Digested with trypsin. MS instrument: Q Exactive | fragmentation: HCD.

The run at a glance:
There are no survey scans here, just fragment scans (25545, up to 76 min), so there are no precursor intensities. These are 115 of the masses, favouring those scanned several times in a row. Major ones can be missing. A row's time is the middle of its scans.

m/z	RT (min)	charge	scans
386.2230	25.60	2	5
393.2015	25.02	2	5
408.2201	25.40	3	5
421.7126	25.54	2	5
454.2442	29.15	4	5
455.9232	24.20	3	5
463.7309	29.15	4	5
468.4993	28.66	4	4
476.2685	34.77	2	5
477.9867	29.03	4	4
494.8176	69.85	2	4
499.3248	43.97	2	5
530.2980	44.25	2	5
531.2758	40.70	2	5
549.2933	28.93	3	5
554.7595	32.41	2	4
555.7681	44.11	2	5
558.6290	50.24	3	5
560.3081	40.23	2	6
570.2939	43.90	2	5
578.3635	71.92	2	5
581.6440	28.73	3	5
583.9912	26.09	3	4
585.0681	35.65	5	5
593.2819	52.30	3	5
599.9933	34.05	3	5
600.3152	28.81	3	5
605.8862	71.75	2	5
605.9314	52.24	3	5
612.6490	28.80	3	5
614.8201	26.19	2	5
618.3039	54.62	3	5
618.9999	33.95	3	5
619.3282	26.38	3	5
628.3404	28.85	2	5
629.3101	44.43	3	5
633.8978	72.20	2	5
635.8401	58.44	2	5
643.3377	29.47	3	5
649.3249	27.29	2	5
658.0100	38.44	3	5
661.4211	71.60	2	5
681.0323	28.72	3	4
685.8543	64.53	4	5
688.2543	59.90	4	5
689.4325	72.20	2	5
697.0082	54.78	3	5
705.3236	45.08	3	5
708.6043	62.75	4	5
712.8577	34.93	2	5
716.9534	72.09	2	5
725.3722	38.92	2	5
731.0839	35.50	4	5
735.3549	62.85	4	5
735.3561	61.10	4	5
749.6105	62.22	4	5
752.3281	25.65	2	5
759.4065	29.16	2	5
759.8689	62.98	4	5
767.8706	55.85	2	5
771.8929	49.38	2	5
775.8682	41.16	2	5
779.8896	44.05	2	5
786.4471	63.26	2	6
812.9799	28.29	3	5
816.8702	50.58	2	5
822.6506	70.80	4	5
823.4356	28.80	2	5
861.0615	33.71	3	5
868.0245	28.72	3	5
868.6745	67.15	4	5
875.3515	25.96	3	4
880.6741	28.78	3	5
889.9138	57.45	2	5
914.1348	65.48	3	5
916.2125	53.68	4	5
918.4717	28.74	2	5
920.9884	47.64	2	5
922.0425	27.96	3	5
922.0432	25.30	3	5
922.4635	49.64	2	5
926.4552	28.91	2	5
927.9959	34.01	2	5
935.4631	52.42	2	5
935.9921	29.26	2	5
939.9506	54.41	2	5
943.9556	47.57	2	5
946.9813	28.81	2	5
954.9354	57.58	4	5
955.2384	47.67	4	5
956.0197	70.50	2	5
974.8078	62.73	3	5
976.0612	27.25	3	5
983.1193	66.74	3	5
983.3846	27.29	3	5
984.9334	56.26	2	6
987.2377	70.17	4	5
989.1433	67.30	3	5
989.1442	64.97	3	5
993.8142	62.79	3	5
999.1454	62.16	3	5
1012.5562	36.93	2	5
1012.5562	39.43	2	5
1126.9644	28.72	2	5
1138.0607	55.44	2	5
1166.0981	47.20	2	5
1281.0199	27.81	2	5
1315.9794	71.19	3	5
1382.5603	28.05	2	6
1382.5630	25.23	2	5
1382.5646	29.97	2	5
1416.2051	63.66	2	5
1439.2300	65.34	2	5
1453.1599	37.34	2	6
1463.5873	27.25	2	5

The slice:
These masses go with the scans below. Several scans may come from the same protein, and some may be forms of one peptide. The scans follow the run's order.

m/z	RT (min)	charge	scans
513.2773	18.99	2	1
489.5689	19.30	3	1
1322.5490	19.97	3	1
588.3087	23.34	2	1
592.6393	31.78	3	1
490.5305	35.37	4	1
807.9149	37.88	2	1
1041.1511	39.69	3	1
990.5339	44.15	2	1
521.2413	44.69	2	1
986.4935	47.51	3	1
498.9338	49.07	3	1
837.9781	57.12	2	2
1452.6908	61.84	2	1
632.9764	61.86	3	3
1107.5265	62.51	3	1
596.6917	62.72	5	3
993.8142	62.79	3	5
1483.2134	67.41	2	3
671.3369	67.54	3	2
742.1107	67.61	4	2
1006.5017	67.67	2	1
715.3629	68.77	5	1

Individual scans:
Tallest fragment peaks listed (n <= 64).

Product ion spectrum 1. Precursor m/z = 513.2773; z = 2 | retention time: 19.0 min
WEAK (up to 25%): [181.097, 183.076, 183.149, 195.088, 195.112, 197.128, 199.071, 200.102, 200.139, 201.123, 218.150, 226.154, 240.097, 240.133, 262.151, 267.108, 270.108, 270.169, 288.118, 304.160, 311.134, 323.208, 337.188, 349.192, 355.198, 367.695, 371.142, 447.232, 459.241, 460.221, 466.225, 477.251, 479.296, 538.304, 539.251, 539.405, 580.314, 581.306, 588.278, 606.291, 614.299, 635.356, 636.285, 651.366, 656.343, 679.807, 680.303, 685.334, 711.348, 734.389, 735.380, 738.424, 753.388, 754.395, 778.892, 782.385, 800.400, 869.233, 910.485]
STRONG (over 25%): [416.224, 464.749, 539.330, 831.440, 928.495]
Peak identities: 218.150 -> y2+ | 349.192 -> y3+ | 477.251 -> y4+ | 606.291 -> y5+ | 734.389 -> y6+ | 367.695 -> y6++ | 831.440 -> y7+ | 416.224 -> y7++ | 928.495 -> y8+ | 464.749 -> y8++ | 195.112 -> b2+ | 200.139 -> y2-H2O+ | 201.123 -> y2-NH3+ | 459.241 -> y4-H2O+ | 460.221 -> y4-NH3+ | 588.278 -> y5-H2O+ | 910.485 -> y8-H2O+ | 226.154 -> internal PK | 323.208 -> internal PPK | 337.188 -> internal PKE-H2O | 355.198 -> internal PKE | 580.314 -> internal PPKEQ | 614.299 -> internal PKEQM | 685.334 -> internal PKEQMA | 711.348 -> internal PPKEQM
Call: PPPKEQMAK, secure

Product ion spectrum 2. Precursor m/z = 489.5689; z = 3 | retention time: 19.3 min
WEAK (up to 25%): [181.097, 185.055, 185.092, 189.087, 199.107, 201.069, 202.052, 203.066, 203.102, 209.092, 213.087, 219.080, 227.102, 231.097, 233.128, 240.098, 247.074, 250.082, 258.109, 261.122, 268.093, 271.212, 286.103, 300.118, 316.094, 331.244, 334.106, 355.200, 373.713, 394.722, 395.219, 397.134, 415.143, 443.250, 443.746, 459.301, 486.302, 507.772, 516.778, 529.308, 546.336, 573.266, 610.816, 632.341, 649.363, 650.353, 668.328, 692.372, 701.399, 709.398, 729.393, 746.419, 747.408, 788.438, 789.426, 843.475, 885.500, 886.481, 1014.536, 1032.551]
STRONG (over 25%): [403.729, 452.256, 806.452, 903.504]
Peak identities: 903.504 -> y8+ | 452.256 -> y8++ | 1032.551 -> y9+ | 516.778 -> y9++ | 885.500 -> y8-H2O+ | 886.481 -> y8-NH3+ | 443.250 -> y8-H2O++ | 443.746 -> y8-NH3++ | 1014.536 -> y9-H2O+ | 507.772 -> y9-H2O++
Call: M[+15.9949]ADTETDQGLNKK, probable

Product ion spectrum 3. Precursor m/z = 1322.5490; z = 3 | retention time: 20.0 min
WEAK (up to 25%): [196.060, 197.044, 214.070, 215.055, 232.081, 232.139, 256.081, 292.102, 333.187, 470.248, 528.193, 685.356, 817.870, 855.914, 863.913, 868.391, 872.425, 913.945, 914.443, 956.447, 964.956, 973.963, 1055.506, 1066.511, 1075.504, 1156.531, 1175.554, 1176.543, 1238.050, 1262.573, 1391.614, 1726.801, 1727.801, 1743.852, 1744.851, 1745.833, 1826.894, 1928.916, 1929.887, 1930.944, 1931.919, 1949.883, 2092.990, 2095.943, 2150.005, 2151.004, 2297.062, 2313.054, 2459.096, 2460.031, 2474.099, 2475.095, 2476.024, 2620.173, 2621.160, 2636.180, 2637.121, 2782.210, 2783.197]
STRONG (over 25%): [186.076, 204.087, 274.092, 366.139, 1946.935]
Peak identities: 232.139 -> y2+ | 333.187 -> y3+ | 470.248 -> y4+ | 685.356 -> b6+ | 186.076 -> HexNAc-H2O oxonium | 204.087 -> HexNAc oxonium | 274.092 -> NeuAc-H2O oxonium | 292.102 -> NeuAc oxonium | 366.139 -> HexHexNAc oxonium | 528.193 -> Hex2HexNAc oxonium | 872.425 -> Y0++ | 973.963 -> Y1++ | 1075.504 -> Y2++ | 1156.531 -> Y3++ | 1743.852 -> Y0+ | 1946.935 -> Y1+ | 2092.990 -> Y1+Fuc+ | 2150.005 -> Y2+ | 2474.099 -> Y4+ | 2636.180 -> Y5+ | 1744.851 -> Y0+ 13C | 2151.004 -> Y2+ 13C | 2475.095 -> Y4+ 13C
Call: VLTNQESPYQN[+2221.7878]HTGR, probable

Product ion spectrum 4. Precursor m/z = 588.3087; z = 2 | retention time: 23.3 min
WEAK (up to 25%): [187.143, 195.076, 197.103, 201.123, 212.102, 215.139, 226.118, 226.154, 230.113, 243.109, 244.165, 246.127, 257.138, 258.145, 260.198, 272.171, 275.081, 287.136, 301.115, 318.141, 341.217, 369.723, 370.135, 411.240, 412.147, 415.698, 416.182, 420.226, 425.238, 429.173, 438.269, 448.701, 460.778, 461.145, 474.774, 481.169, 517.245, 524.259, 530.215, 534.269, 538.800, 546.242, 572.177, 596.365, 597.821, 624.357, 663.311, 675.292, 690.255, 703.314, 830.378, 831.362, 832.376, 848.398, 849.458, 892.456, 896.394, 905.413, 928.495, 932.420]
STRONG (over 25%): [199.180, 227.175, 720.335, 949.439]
Peak identities: 260.198 -> y2+ | 420.226 -> y3+ | 534.269 -> y4+ | 663.311 -> y5+ | 720.335 -> y6+ | 848.398 -> y7+ | 949.439 -> y8+ | 227.175 -> b2+ | 517.245 -> y4-NH3+ | 703.314 -> y6-NH3+ | 830.378 -> y7-H2O+ | 831.362 -> y7-NH3+ | 415.698 -> y7-H2O++ | 416.182 -> y7-NH3++ | 932.420 -> y8-NH3+ | 438.269 -> b4-H2O+ | 199.180 -> a2+ | 187.143 -> internal IT-CO | 212.102 -> internal TQ-H2O | 215.139 -> internal IT | 230.113 -> internal TQ | 275.081 -> internal NC[+57.0215] | 287.136 -> internal TQG | 301.115 -> internal GEN | 429.173 -> internal QGEN | 461.145 -> internal GENC[+57.0215]
Call: LITQGENC[+57.0215]IK, secure

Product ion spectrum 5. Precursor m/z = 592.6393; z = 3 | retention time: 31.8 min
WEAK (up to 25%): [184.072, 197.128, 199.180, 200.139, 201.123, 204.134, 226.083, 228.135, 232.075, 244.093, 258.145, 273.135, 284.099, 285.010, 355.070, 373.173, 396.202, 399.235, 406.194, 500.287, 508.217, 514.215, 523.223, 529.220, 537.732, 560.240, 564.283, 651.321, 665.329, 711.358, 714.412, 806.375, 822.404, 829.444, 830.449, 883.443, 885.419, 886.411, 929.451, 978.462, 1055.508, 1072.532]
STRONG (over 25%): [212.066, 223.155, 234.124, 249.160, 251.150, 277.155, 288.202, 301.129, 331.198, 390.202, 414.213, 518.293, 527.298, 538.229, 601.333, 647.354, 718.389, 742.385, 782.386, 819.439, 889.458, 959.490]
Peak identities: 390.202 -> y3+ | 518.293 -> y4+ | 665.329 -> y5+ | 251.150 -> b2+ | 414.213 -> b3+ | 527.298 -> b4+ | 258.145 -> y2-H2O+ | 373.173 -> y3-NH3+ | 500.287 -> y4-H2O+ | 601.333 -> y5-CH4SO+ | 714.412 -> y6-CH4SO+ | 829.444 -> y7-CH4SO+ | 1072.532 -> y9-CH4SO+ | 396.202 -> b3-H2O+ | 223.155 -> a2+
Call: IHYLLNEDIM[+15.9949]KNEK, probable

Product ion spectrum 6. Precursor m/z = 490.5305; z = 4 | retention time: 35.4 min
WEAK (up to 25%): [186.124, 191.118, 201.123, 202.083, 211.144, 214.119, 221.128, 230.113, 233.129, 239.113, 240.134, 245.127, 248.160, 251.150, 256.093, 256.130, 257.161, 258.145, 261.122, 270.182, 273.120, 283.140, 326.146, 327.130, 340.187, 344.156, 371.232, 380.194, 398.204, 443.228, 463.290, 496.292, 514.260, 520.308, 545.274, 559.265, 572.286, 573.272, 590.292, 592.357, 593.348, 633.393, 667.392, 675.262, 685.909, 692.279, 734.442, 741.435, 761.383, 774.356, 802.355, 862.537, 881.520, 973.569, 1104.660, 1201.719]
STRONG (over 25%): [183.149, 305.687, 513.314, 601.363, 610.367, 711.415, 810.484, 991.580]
Peak identities: 248.160 -> y2+ | 520.308 -> y4+ | 633.393 -> y5+ | 734.442 -> y6+ | 862.537 -> y7+ | 991.580 -> y8+ | 496.292 -> y8++ | 1104.660 -> y9+ | 1201.719 -> y10+ | 601.363 -> y10++ | 214.119 -> b2+ | 443.228 -> b5+ | 590.292 -> b6+ | 973.569 -> y8-H2O+ | 592.357 -> y10-H2O++ | 283.140 -> b3-H2O+ | 572.286 -> b6-H2O+ | 573.272 -> b6-NH3+ | 186.124 -> a2+ | 230.113 -> internal SAA | 273.120 -> internal NSA | 340.187 -> internal PIE | 344.156 -> internal NSAA | 371.232 -> internal IEK
Call: VNSAAFPAPIEKTISK[+57.0215]TK, favoured

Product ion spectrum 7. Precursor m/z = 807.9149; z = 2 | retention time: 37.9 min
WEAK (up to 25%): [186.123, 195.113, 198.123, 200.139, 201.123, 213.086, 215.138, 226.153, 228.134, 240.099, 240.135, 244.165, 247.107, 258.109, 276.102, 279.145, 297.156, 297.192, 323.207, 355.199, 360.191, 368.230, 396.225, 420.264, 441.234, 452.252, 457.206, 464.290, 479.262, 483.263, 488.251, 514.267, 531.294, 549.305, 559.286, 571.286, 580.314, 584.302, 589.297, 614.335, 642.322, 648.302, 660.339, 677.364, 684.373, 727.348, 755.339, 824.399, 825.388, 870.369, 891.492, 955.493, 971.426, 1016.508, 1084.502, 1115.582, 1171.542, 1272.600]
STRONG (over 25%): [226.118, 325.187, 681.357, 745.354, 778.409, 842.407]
Peak identities: 648.302 -> y5+ | 745.354 -> y6+ | 842.407 -> y7+ | 955.493 -> y8+ | 297.156 -> b3+ | 396.225 -> b4+ | 559.286 -> b5+ | 660.339 -> b6+ | 276.102 -> y2-H2O+ | 584.302 -> y5-CH4SO+ | 681.357 -> y6-CH4SO+ | 727.348 -> y6-H2O+ | 778.409 -> y7-CH4SO+ | 824.399 -> y7-H2O+ | 825.388 -> y7-NH3+ | 891.492 -> y8-CH4SO+ | 279.145 -> b3-H2O+ | 642.322 -> b6-H2O+ | 368.230 -> a4+ | 531.294 -> a5+ | 323.207 -> internal PPK | 325.187 -> internal PQV | 355.199 -> internal PKE | 420.264 -> internal PPPK | 452.252 -> internal PPKE | 488.251 -> internal PQVY | 549.305 -> internal PPPKE | 589.297 -> internal PQVYT | 677.364 -> internal PPPKEQ
Call: APQVYTIPPPKEQM[+15.9949], probable / APQVYTIPPP[+15.9949]KEQM, outside chance

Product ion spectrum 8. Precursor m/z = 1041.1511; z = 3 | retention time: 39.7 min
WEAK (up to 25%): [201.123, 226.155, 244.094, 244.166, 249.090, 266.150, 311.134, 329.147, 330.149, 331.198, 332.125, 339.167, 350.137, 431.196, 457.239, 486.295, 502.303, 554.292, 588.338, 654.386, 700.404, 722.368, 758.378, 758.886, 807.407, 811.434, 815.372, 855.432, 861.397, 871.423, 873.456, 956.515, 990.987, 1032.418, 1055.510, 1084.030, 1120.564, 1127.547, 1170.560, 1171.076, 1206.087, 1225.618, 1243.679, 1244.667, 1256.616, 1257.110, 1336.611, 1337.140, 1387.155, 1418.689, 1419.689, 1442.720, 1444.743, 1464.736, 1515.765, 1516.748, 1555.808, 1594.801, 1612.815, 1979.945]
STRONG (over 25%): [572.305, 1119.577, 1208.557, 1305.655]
Peak identities: 244.166 -> y2+ | 331.198 -> y3+ | 572.305 -> y6+ | 700.404 -> y7+ | 956.515 -> y9+ | 1119.577 -> y10+ | 1305.655 -> y11+ | 1442.720 -> y12+ | 1555.808 -> y13+ | 1979.945 -> y17+ | 1170.560 -> y21++ | 1206.087 -> y22++ | 1256.616 -> y23++ | 1336.611 -> y24++ | 1387.155 -> y25++ | 201.123 -> b2+ | 226.155 -> y2-H2O+ | 457.239 -> y5-H2O+ | 554.292 -> y6-H2O+ | 811.434 -> y8-NH3+ | 330.149 -> b3-H2O+ | 431.196 -> b4-H2O+ | 249.090 -> internal TM[+15.9949] | 329.147 -> internal PGSS | 332.125 -> internal TM[+15.9949]T-H2O | 350.137 -> internal TM[+15.9949]T | 1257.110 -> y23++ 13C
Call: VTM[+15.9949]TC[+57.0215]TASSSVSSSYLHWYQQKPGSSPK as its M+1 isotope, secure

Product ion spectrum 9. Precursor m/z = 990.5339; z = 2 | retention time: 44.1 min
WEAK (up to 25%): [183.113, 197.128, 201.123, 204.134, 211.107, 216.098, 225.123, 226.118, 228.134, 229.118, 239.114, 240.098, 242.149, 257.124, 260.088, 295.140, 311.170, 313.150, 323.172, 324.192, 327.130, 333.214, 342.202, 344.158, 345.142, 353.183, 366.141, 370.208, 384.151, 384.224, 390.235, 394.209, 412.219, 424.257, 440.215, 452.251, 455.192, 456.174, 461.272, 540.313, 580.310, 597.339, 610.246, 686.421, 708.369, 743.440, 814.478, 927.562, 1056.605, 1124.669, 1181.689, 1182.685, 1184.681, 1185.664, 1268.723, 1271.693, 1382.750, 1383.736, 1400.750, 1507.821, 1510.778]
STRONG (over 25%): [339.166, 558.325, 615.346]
Peak identities: 333.214 -> y3+ | 461.272 -> y5+ | 558.325 -> y6+ | 686.421 -> y7+ | 197.128 -> b2+ | 540.313 -> y6-H2O+ | 455.192 -> b4-NH3+
Call: PVQM[+15.9949]QQPGAELVKPGASVK, favoured / PVQMQQP[+15.9949]GAELVKPGASVK, outside chance

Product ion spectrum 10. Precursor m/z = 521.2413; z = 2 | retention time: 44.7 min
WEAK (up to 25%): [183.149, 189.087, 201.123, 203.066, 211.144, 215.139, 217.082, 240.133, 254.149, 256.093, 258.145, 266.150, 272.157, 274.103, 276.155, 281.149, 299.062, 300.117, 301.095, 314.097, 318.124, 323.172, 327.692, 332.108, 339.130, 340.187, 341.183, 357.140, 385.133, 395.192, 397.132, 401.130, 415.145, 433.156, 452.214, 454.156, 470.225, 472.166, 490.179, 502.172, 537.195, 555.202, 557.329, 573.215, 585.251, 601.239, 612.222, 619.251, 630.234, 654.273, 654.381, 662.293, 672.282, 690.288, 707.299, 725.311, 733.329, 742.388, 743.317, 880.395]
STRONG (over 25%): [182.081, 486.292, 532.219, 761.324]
Peak identities: 182.081 -> y1+ | 281.149 -> y2+ | 201.123 -> b2+ | 272.157 -> b3+ | 690.288 -> b7+ | 761.324 -> b8+ | 254.149 -> b3-H2O+ | 341.183 -> b4-H2O+ | 470.225 -> b5-H2O+ | 585.251 -> b6-H2O+ | 672.282 -> b7-H2O+ | 743.317 -> b8-H2O+ | 662.293 -> a7+ | 733.329 -> a8+ | 240.133 -> internal SAV-H2O | 256.093 -> internal DSA-H2O | 258.145 -> internal SAV | 274.103 -> internal DSA | 314.097 -> internal SED-H2O | 332.108 -> internal SED
Call: SLASEDSAVY, secure

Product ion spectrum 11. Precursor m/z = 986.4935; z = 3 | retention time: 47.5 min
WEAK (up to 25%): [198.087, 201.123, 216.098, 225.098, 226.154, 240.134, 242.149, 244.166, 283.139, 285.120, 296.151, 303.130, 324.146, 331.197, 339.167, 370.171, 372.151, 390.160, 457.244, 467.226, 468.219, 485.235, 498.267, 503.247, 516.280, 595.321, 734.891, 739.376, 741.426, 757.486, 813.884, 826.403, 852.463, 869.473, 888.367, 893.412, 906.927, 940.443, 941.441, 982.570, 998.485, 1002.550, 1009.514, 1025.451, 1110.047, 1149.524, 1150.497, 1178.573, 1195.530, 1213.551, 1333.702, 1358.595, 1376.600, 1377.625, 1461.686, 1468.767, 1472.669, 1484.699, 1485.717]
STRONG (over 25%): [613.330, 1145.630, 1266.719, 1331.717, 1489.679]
Peak identities: 244.166 -> y2+ | 331.197 -> y3+ | 516.280 -> y5+ | 613.330 -> y6+ | 741.426 -> y7+ | 869.473 -> y8+ | 982.570 -> y9+ | 1145.630 -> y10+ | 1331.717 -> y11+ | 1468.767 -> y12+ | 734.891 -> y12++ | 1110.047 -> y19++ | 1178.573 -> y20++ | 303.130 -> b3+ | 390.160 -> b4+ | 503.247 -> b5+ | 739.376 -> b7+ | 826.403 -> b8+ | 941.441 -> b9+ | 1213.551 -> b12+ | 1376.600 -> b13+ | 1489.679 -> b14+ | 813.884 -> b15++ | 906.927 -> b16++ | 226.154 -> y2-H2O+ | 498.267 -> y5-H2O+ | 595.321 -> y6-H2O+ | 852.463 -> y8-NH3+ | 285.120 -> b3-H2O+ | 372.151 -> b4-H2O+ | 485.235 -> b5-H2O+ | 1195.530 -> b12-H2O+ | 1358.595 -> b13-H2O+ | 1472.669 -> b14-NH3+ | 198.087 -> internal SQ-H2O | 201.123 -> internal SL | 216.098 -> internal SQ | 225.098 -> internal HS | 242.149 -> internal LQ | 283.139 -> internal PGQ | 296.151 -> internal HW-CO | 324.146 -> internal HW | 370.171 -> internal PGQS | 467.226 -> internal PGQSP
Call: SSQSLVHSN[+0.9840]GNTYLHWYLQKPGQSPK, uncertain / SSQSLVHSNGN[+0.9840]TYLHWYLQKPGQSPK, uncertain

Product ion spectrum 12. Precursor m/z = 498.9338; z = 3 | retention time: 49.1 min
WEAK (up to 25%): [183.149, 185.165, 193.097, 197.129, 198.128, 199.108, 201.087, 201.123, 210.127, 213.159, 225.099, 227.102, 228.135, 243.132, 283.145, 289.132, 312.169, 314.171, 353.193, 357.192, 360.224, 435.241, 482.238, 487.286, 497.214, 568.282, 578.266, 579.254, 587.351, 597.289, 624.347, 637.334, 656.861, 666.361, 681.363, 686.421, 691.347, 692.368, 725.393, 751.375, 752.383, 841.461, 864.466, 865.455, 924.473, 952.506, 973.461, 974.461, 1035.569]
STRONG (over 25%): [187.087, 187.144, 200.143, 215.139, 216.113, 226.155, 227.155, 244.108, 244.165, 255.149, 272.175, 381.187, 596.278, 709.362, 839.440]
Peak identities: 244.165 -> y2+ | 487.286 -> y5+ | 624.347 -> y6+ | 725.393 -> y7+ | 839.440 -> y8+ | 357.192 -> b3+ | 226.155 -> y2-H2O+ | 752.383 -> b6-H2O+ | 272.175 -> a2+ | 381.187 -> internal HSGV
Call: WIGWINTHSGVPK, secure

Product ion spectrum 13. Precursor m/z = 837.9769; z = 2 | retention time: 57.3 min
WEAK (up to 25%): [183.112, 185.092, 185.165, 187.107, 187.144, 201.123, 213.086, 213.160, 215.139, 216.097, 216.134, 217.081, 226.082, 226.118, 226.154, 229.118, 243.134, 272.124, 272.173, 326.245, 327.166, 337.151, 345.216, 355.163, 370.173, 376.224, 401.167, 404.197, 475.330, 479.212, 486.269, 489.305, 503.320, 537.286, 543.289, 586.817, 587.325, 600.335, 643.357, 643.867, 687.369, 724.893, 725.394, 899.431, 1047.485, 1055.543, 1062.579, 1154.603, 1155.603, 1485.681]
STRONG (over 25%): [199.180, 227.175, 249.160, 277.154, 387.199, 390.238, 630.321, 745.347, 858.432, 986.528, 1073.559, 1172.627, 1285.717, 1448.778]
Peak identities: 387.199 -> y3+ | 486.269 -> y4+ | 543.289 -> y5+ | 630.321 -> y6+ | 745.347 -> y7+ | 858.432 -> y8+ | 986.528 -> y9+ | 1073.559 -> y10+ | 537.286 -> y10++ | 1172.627 -> y11+ | 586.817 -> y11++ | 1285.717 -> y12+ | 643.357 -> y12++ | 1448.778 -> y13+ | 724.893 -> y13++ | 227.175 -> b2+ | 390.238 -> b3+ | 503.320 -> b4+ | 370.173 -> y3-NH3+ | 1055.543 -> y10-H2O+ | 1155.603 -> y11-NH3+ | 199.180 -> a2+ | 475.330 -> a4+ | 185.092 -> internal PD-CO | 185.165 -> internal LV-CO | 187.107 -> internal VS | 201.123 -> internal LD-CO | 213.086 -> internal PD | 213.160 -> internal LV | 216.134 -> internal SK | 229.118 -> internal LD | 249.160 -> internal IY-CO | 277.154 -> internal IY | 376.224 -> internal YLV | 489.305 -> internal IYLV | 725.394 -> y13++ 13C
Call: LIYLVSKLDSGVPDR, secure

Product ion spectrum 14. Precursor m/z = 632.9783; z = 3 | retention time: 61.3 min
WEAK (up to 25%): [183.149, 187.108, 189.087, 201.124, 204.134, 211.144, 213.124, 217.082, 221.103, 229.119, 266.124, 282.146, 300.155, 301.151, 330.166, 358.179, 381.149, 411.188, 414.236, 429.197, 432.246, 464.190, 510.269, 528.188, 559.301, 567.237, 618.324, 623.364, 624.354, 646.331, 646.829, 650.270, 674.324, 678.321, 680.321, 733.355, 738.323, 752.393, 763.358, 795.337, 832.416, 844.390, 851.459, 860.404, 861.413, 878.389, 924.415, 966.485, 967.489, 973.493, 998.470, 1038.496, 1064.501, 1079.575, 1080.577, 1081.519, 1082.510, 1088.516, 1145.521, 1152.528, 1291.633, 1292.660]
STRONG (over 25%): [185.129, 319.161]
Peak identities: no ion series assigned
Call: unidentified

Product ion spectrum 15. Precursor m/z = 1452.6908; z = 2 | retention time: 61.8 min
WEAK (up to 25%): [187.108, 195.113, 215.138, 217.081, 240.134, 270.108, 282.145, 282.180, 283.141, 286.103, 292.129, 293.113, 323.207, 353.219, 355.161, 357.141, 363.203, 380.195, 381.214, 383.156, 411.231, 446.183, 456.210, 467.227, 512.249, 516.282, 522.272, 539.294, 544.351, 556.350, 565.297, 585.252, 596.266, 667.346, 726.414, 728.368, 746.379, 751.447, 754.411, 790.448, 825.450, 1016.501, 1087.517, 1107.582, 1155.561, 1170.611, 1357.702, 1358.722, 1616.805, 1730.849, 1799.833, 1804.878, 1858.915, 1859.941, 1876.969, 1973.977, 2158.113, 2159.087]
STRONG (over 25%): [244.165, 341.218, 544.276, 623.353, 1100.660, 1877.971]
Peak identities: 244.165 -> y2+ | 341.218 -> y3+ | 623.353 -> y6+ | 751.447 -> y7+ | 1170.611 -> y10+ | 1973.977 -> y17+ | 323.207 -> y3-H2O+ | 270.108 -> b3-H2O+ | 357.141 -> b4-H2O+ | 456.210 -> b5-H2O+ | 585.252 -> b6-H2O+ | 283.141 -> internal PGQ | 380.195 -> internal PGQP | 446.183 -> internal MQW
Call: ASESVEYYGTSLMQWYQQKPGQPPK as its M+2 isotope, uncertain / ASESVEYYGTSLMQ[+0.9840]WYQQKPGQPPK as its M+1 isotope, outside chance / ASESVEYYGTSLMQWYQQ[+0.9840]KPGQPPK as its M+1 isotope, outside chance / ASESVEYYGTSLMQWYQ[+0.9840]QKPGQPPK as its M+1 isotope, outside chance

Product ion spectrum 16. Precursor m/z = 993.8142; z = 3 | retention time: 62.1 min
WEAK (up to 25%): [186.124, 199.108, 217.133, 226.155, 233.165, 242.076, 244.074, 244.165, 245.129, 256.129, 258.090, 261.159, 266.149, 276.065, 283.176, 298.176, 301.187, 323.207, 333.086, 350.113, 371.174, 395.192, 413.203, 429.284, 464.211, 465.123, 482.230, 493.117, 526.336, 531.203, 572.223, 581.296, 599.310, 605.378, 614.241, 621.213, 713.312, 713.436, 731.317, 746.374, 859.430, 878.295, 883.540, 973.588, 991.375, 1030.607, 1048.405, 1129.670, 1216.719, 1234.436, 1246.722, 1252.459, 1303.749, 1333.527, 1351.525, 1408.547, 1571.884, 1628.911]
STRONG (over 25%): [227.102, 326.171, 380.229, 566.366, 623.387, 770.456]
Peak identities: 244.165 -> y2+ | 429.284 -> y3+ | 526.336 -> y4+ | 623.387 -> y5+ | 770.456 -> y6+ | 883.540 -> y7+ | 1030.607 -> y8+ | 1129.670 -> y9+ | 1216.719 -> y10+ | 1303.749 -> y11+ | 1628.911 -> y14+ | 276.065 -> b2+ | 333.086 -> b3+ | 493.117 -> b4+ | 621.213 -> b5+ | 878.295 -> b7+ | 991.375 -> b8+ | 1252.459 -> b10+ | 1351.525 -> b11+ | 226.155 -> y2-H2O+ | 1234.436 -> b10-H2O+ | 1333.527 -> b11-H2O+ | 465.123 -> a4+ | 199.108 -> internal PE-CO | 217.133 -> internal FP-CO | 227.102 -> internal PE | 233.165 -> internal FI-CO | 245.129 -> internal FP | 258.090 -> internal PC[+57.0215] | 261.159 -> internal FI | 283.176 -> internal PK[+57.0215] | 298.176 -> internal TVP | 326.171 -> internal VPE | 371.174 -> internal PC[+57.0215]I | 380.229 -> internal PPK[+57.0215] | 413.203 -> internal PEVS | 531.203 -> internal PC[+57.0215]IC[+57.0215] | 731.317 -> internal PC[+57.0215]IC[+57.0215]TV
Call: DC[+57.0215]GC[+57.0215]KPC[+57.0215]IC[+57.0215]TVPEVSSVFIFPPK[+57.0215]PK, favoured / DC[+57.0215]GC[+57.0215]KPC[+57.0215]IC[+57.0215]TVPEVSSVFIFPPKPK[+57.0215], outside chance

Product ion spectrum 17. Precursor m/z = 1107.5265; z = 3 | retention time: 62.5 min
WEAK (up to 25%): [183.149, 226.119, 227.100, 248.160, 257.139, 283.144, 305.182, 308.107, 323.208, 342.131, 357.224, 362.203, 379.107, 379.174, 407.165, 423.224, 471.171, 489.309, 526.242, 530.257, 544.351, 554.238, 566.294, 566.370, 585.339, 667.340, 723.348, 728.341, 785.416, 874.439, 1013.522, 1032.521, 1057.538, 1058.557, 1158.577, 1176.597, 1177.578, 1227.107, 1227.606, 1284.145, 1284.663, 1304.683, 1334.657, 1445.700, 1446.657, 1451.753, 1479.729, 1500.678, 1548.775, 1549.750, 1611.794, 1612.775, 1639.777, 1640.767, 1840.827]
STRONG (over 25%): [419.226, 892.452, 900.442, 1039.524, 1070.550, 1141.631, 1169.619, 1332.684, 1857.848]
Peak identities: 248.160 -> y2+ | 305.182 -> y3+ | 362.203 -> y4+ | 419.226 -> y5+ | 566.294 -> y6+ | 667.340 -> y7+ | 357.224 -> b3+
Call: ISRMEAEDLGIYFC[+57.0215]SQTTHVPW[+31.9898]TFGGGTK, outside chance / ISRM[+31.9898]EAEDLGIYFC[+57.0215]SQTTHVPWTFGGGTK, outside chance

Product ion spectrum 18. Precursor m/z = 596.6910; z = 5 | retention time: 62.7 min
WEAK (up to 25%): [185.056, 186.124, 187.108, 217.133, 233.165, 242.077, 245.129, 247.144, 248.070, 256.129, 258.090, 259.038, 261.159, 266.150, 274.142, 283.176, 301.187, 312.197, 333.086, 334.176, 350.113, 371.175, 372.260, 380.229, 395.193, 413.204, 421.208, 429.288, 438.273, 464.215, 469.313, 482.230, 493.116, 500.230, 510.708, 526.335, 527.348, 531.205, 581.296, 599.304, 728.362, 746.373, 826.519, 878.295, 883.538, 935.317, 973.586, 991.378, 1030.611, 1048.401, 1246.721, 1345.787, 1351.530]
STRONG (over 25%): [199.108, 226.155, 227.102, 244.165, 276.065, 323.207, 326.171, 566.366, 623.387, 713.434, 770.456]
Peak identities: 244.165 -> y2+ | 372.260 -> y3+ | 469.313 -> y4+ | 566.366 -> y5+ | 713.434 -> y6+ | 826.519 -> y7+ | 973.586 -> y8+ | 1246.721 -> y11+ | 1345.787 -> y12+ | 276.065 -> b2+ | 333.086 -> b3+ | 493.116 -> b4+ | 878.295 -> b7+ | 991.378 -> b8+ | 1351.530 -> b11+ | 226.155 -> y2-H2O+ | 248.070 -> a2+ | 323.207 -> internal PPK | 334.176 -> internal SVF | 371.175 -> internal PC[+57.0215]I | 421.208 -> internal SSVF | 531.205 -> internal PC[+57.0215]IC[+57.0215]
Call: DC[+57.0215]GC[+57.0215]KPC[+57.0215]IC[+57.0215]TVPE[+57.0215]VSSVFIFPPKPK, outside chance / DC[+57.0215]GC[+57.0215]K[+57.0215]PC[+57.0215]IC[+57.0215]TVPEVSSVFIFPPKPK, outside chance

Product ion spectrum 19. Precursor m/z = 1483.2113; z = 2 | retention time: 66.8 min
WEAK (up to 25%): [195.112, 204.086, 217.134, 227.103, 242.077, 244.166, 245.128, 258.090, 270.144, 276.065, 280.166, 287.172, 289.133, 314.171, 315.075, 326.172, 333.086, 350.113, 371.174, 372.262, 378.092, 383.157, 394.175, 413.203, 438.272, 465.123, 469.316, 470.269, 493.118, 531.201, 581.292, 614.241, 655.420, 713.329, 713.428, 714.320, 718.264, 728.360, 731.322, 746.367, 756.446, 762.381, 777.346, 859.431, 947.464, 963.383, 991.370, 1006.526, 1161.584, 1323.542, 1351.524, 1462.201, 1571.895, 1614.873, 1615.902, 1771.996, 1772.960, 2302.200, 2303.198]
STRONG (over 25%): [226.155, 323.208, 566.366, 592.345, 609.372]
Peak identities: no ion series assigned
Call: unidentified

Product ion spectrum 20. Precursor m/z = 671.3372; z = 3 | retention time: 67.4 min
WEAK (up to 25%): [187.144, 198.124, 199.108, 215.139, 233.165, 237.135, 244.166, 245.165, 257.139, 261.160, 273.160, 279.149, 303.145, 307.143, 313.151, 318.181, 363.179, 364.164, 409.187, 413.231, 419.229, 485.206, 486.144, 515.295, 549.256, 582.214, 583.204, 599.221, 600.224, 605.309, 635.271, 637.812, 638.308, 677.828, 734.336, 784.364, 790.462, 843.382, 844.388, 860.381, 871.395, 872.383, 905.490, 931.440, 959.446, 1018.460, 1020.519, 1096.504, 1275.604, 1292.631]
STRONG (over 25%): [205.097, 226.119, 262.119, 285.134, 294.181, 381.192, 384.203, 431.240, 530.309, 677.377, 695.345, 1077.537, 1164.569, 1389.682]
Peak identities: 294.181 -> y2+ | 431.240 -> y3+ | 530.309 -> y4+ | 677.377 -> y5+ | 790.462 -> y6+ | 905.490 -> y7+ | 1020.519 -> y8+ | 1077.537 -> y9+ | 1164.569 -> y10+ | 1292.631 -> y11+ | 1389.682 -> y12+ | 695.345 -> y12++ | 205.097 -> b2+ | 262.119 -> b3+ | 409.187 -> b4+ | 413.231 -> y3-H2O+ | 1275.604 -> y11-NH3+ | 637.812 -> y11-H2O++ | 638.308 -> y11-NH3++ | 605.309 -> b6-H2O+ | 381.192 -> a4+ | 187.144 -> internal IT-CO | 198.124 -> internal PQ-CO | 199.108 -> internal TP | 215.139 -> internal IT | 226.119 -> internal PQ | 233.165 -> internal FI-CO | 237.135 -> internal VH | 257.139 -> internal HF-CO | 261.160 -> internal FI | 285.134 -> internal HF | 313.151 -> internal PQS | 318.181 -> internal GFI | 384.203 -> internal FVH | 419.229 -> internal GFIT | 600.224 -> internal PQSGDD
Call: GFGFITPQSGDDLFVHFK, secure

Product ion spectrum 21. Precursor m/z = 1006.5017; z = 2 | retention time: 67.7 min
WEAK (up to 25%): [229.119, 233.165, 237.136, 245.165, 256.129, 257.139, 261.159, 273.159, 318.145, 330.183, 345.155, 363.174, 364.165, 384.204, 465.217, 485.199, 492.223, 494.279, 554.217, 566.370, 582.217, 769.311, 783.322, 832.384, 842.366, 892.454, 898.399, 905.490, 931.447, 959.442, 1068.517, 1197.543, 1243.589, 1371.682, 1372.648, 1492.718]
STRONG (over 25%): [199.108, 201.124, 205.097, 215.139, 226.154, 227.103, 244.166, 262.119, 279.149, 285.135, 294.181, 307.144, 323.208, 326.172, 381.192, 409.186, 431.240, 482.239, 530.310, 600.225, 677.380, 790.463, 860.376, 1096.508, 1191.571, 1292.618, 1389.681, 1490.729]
The same neutral mass as scan 20, in a different charge state and at about the same time. Recurring here: scan 20's y2+, y3+, y4+, y5+, y6+, y7+, y11+ and y12+.
Peak identities: 294.181 -> y2+ | 431.240 -> y3+ | 530.310 -> y4+ | 677.380 -> y5+ | 790.463 -> y6+ | 905.490 -> y7+ | 1292.618 -> y11+ | 1389.681 -> y12+ | 1490.729 -> y13+ | 205.097 -> b2+ | 262.119 -> b3+ | 409.186 -> b4+ | 1371.682 -> y12-H2O+ | 1372.648 -> y12-NH3+ | 381.192 -> a4+ | 384.204 -> internal FVH | 485.199 -> internal PQSGD | 600.225 -> internal PQSGDD
Call: GFGFITPQSGDDLFVHFK, secure

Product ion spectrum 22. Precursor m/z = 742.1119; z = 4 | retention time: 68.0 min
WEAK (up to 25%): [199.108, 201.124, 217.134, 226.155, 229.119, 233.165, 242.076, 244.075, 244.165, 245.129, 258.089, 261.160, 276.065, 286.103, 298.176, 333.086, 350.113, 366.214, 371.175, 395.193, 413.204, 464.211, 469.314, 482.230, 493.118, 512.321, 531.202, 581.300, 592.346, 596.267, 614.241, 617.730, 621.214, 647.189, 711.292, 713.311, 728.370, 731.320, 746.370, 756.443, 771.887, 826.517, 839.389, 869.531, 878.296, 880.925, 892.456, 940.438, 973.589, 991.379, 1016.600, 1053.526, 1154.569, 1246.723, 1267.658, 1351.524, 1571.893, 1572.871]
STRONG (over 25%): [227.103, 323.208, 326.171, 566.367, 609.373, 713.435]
Peak identities: no ion series assigned
Call: unknown

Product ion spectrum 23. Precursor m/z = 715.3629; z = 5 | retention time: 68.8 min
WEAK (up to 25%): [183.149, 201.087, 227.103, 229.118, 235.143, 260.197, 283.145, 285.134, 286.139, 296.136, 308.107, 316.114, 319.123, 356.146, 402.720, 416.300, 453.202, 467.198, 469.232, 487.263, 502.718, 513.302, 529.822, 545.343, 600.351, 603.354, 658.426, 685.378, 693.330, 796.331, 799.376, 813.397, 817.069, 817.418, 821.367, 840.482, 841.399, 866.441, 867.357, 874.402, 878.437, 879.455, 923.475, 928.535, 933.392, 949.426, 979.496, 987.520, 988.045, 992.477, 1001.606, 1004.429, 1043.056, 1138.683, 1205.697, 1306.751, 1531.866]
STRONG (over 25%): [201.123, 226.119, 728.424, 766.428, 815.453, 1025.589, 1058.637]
Peak identities: 416.300 -> y3+ | 545.343 -> y4+ | 658.426 -> y5+ | 1001.606 -> y9+ | 1058.637 -> y10+ | 529.822 -> y10++ | 1205.697 -> y11+ | 603.354 -> y11++ | 1306.751 -> y12+ | 1004.429 -> b9-H2O+ | 933.392 -> b16-H2O++
Call: MEAEDLGIYFC[+57.0215]SQTTHVPWTFGGGTKLEIKR as its M+1 isotope, uncertain

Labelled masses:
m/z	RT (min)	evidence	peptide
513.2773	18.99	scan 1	PPPKEQMAK
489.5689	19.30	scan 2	M[+15.9949]ADTETDQGLNKK
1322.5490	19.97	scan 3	VLTNQESPYQN[+2221.7878]HTGR
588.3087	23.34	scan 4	LITQGENC[+57.0215]IK
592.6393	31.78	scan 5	IHYLLNEDIM[+15.9949]KNEK
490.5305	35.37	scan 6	VNSAAFPAPIEKTISK[+57.0215]TK (uncertain)
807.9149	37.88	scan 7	APQVYTIPPPKEQM[+15.9949] (site uncertain)
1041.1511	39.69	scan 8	VTM[+15.9949]TC[+57.0215]TASSSVSSSYLHWYQQKPGSSPK as its M+1 isotope
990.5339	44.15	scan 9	PVQM[+15.9949]QQPGAELVKPGASVK (site uncertain)
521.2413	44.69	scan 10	SLASEDSAVY
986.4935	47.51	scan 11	SSQSLVHSN[+0.9840]GNTYLHWYLQKPGQSPK (site uncertain)
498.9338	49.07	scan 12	WIGWINTHSGVPK
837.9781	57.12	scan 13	LIYLVSKLDSGVPDR
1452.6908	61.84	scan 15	ASESVEYYGTSLMQWYQQKPGQPPK as its M+2 isotope (uncertain)
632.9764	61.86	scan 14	unknown
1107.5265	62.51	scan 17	ISRMEAEDLGIYFC[+57.0215]SQTTHVPW[+31.9898]TFGGGTK (only a guess)
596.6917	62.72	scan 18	DC[+57.0215]GC[+57.0215]KPC[+57.0215]IC[+57.0215]TVPE[+57.0215]VSSVFIFPPKPK (only a guess)
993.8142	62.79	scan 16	DC[+57.0215]GC[+57.0215]KPC[+57.0215]IC[+57.0215]TVPEVSSVFIFPPK[+57.0215]PK (uncertain)
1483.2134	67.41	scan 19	unknown
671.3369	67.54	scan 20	GFGFITPQSGDDLFVHFK
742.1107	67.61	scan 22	unknown
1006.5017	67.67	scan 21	GFGFITPQSGDDLFVHFK
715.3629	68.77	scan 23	MEAEDLGIYFC[+57.0215]SQTTHVPWTFGGGTKLEIKR as its M+1 isotope (uncertain)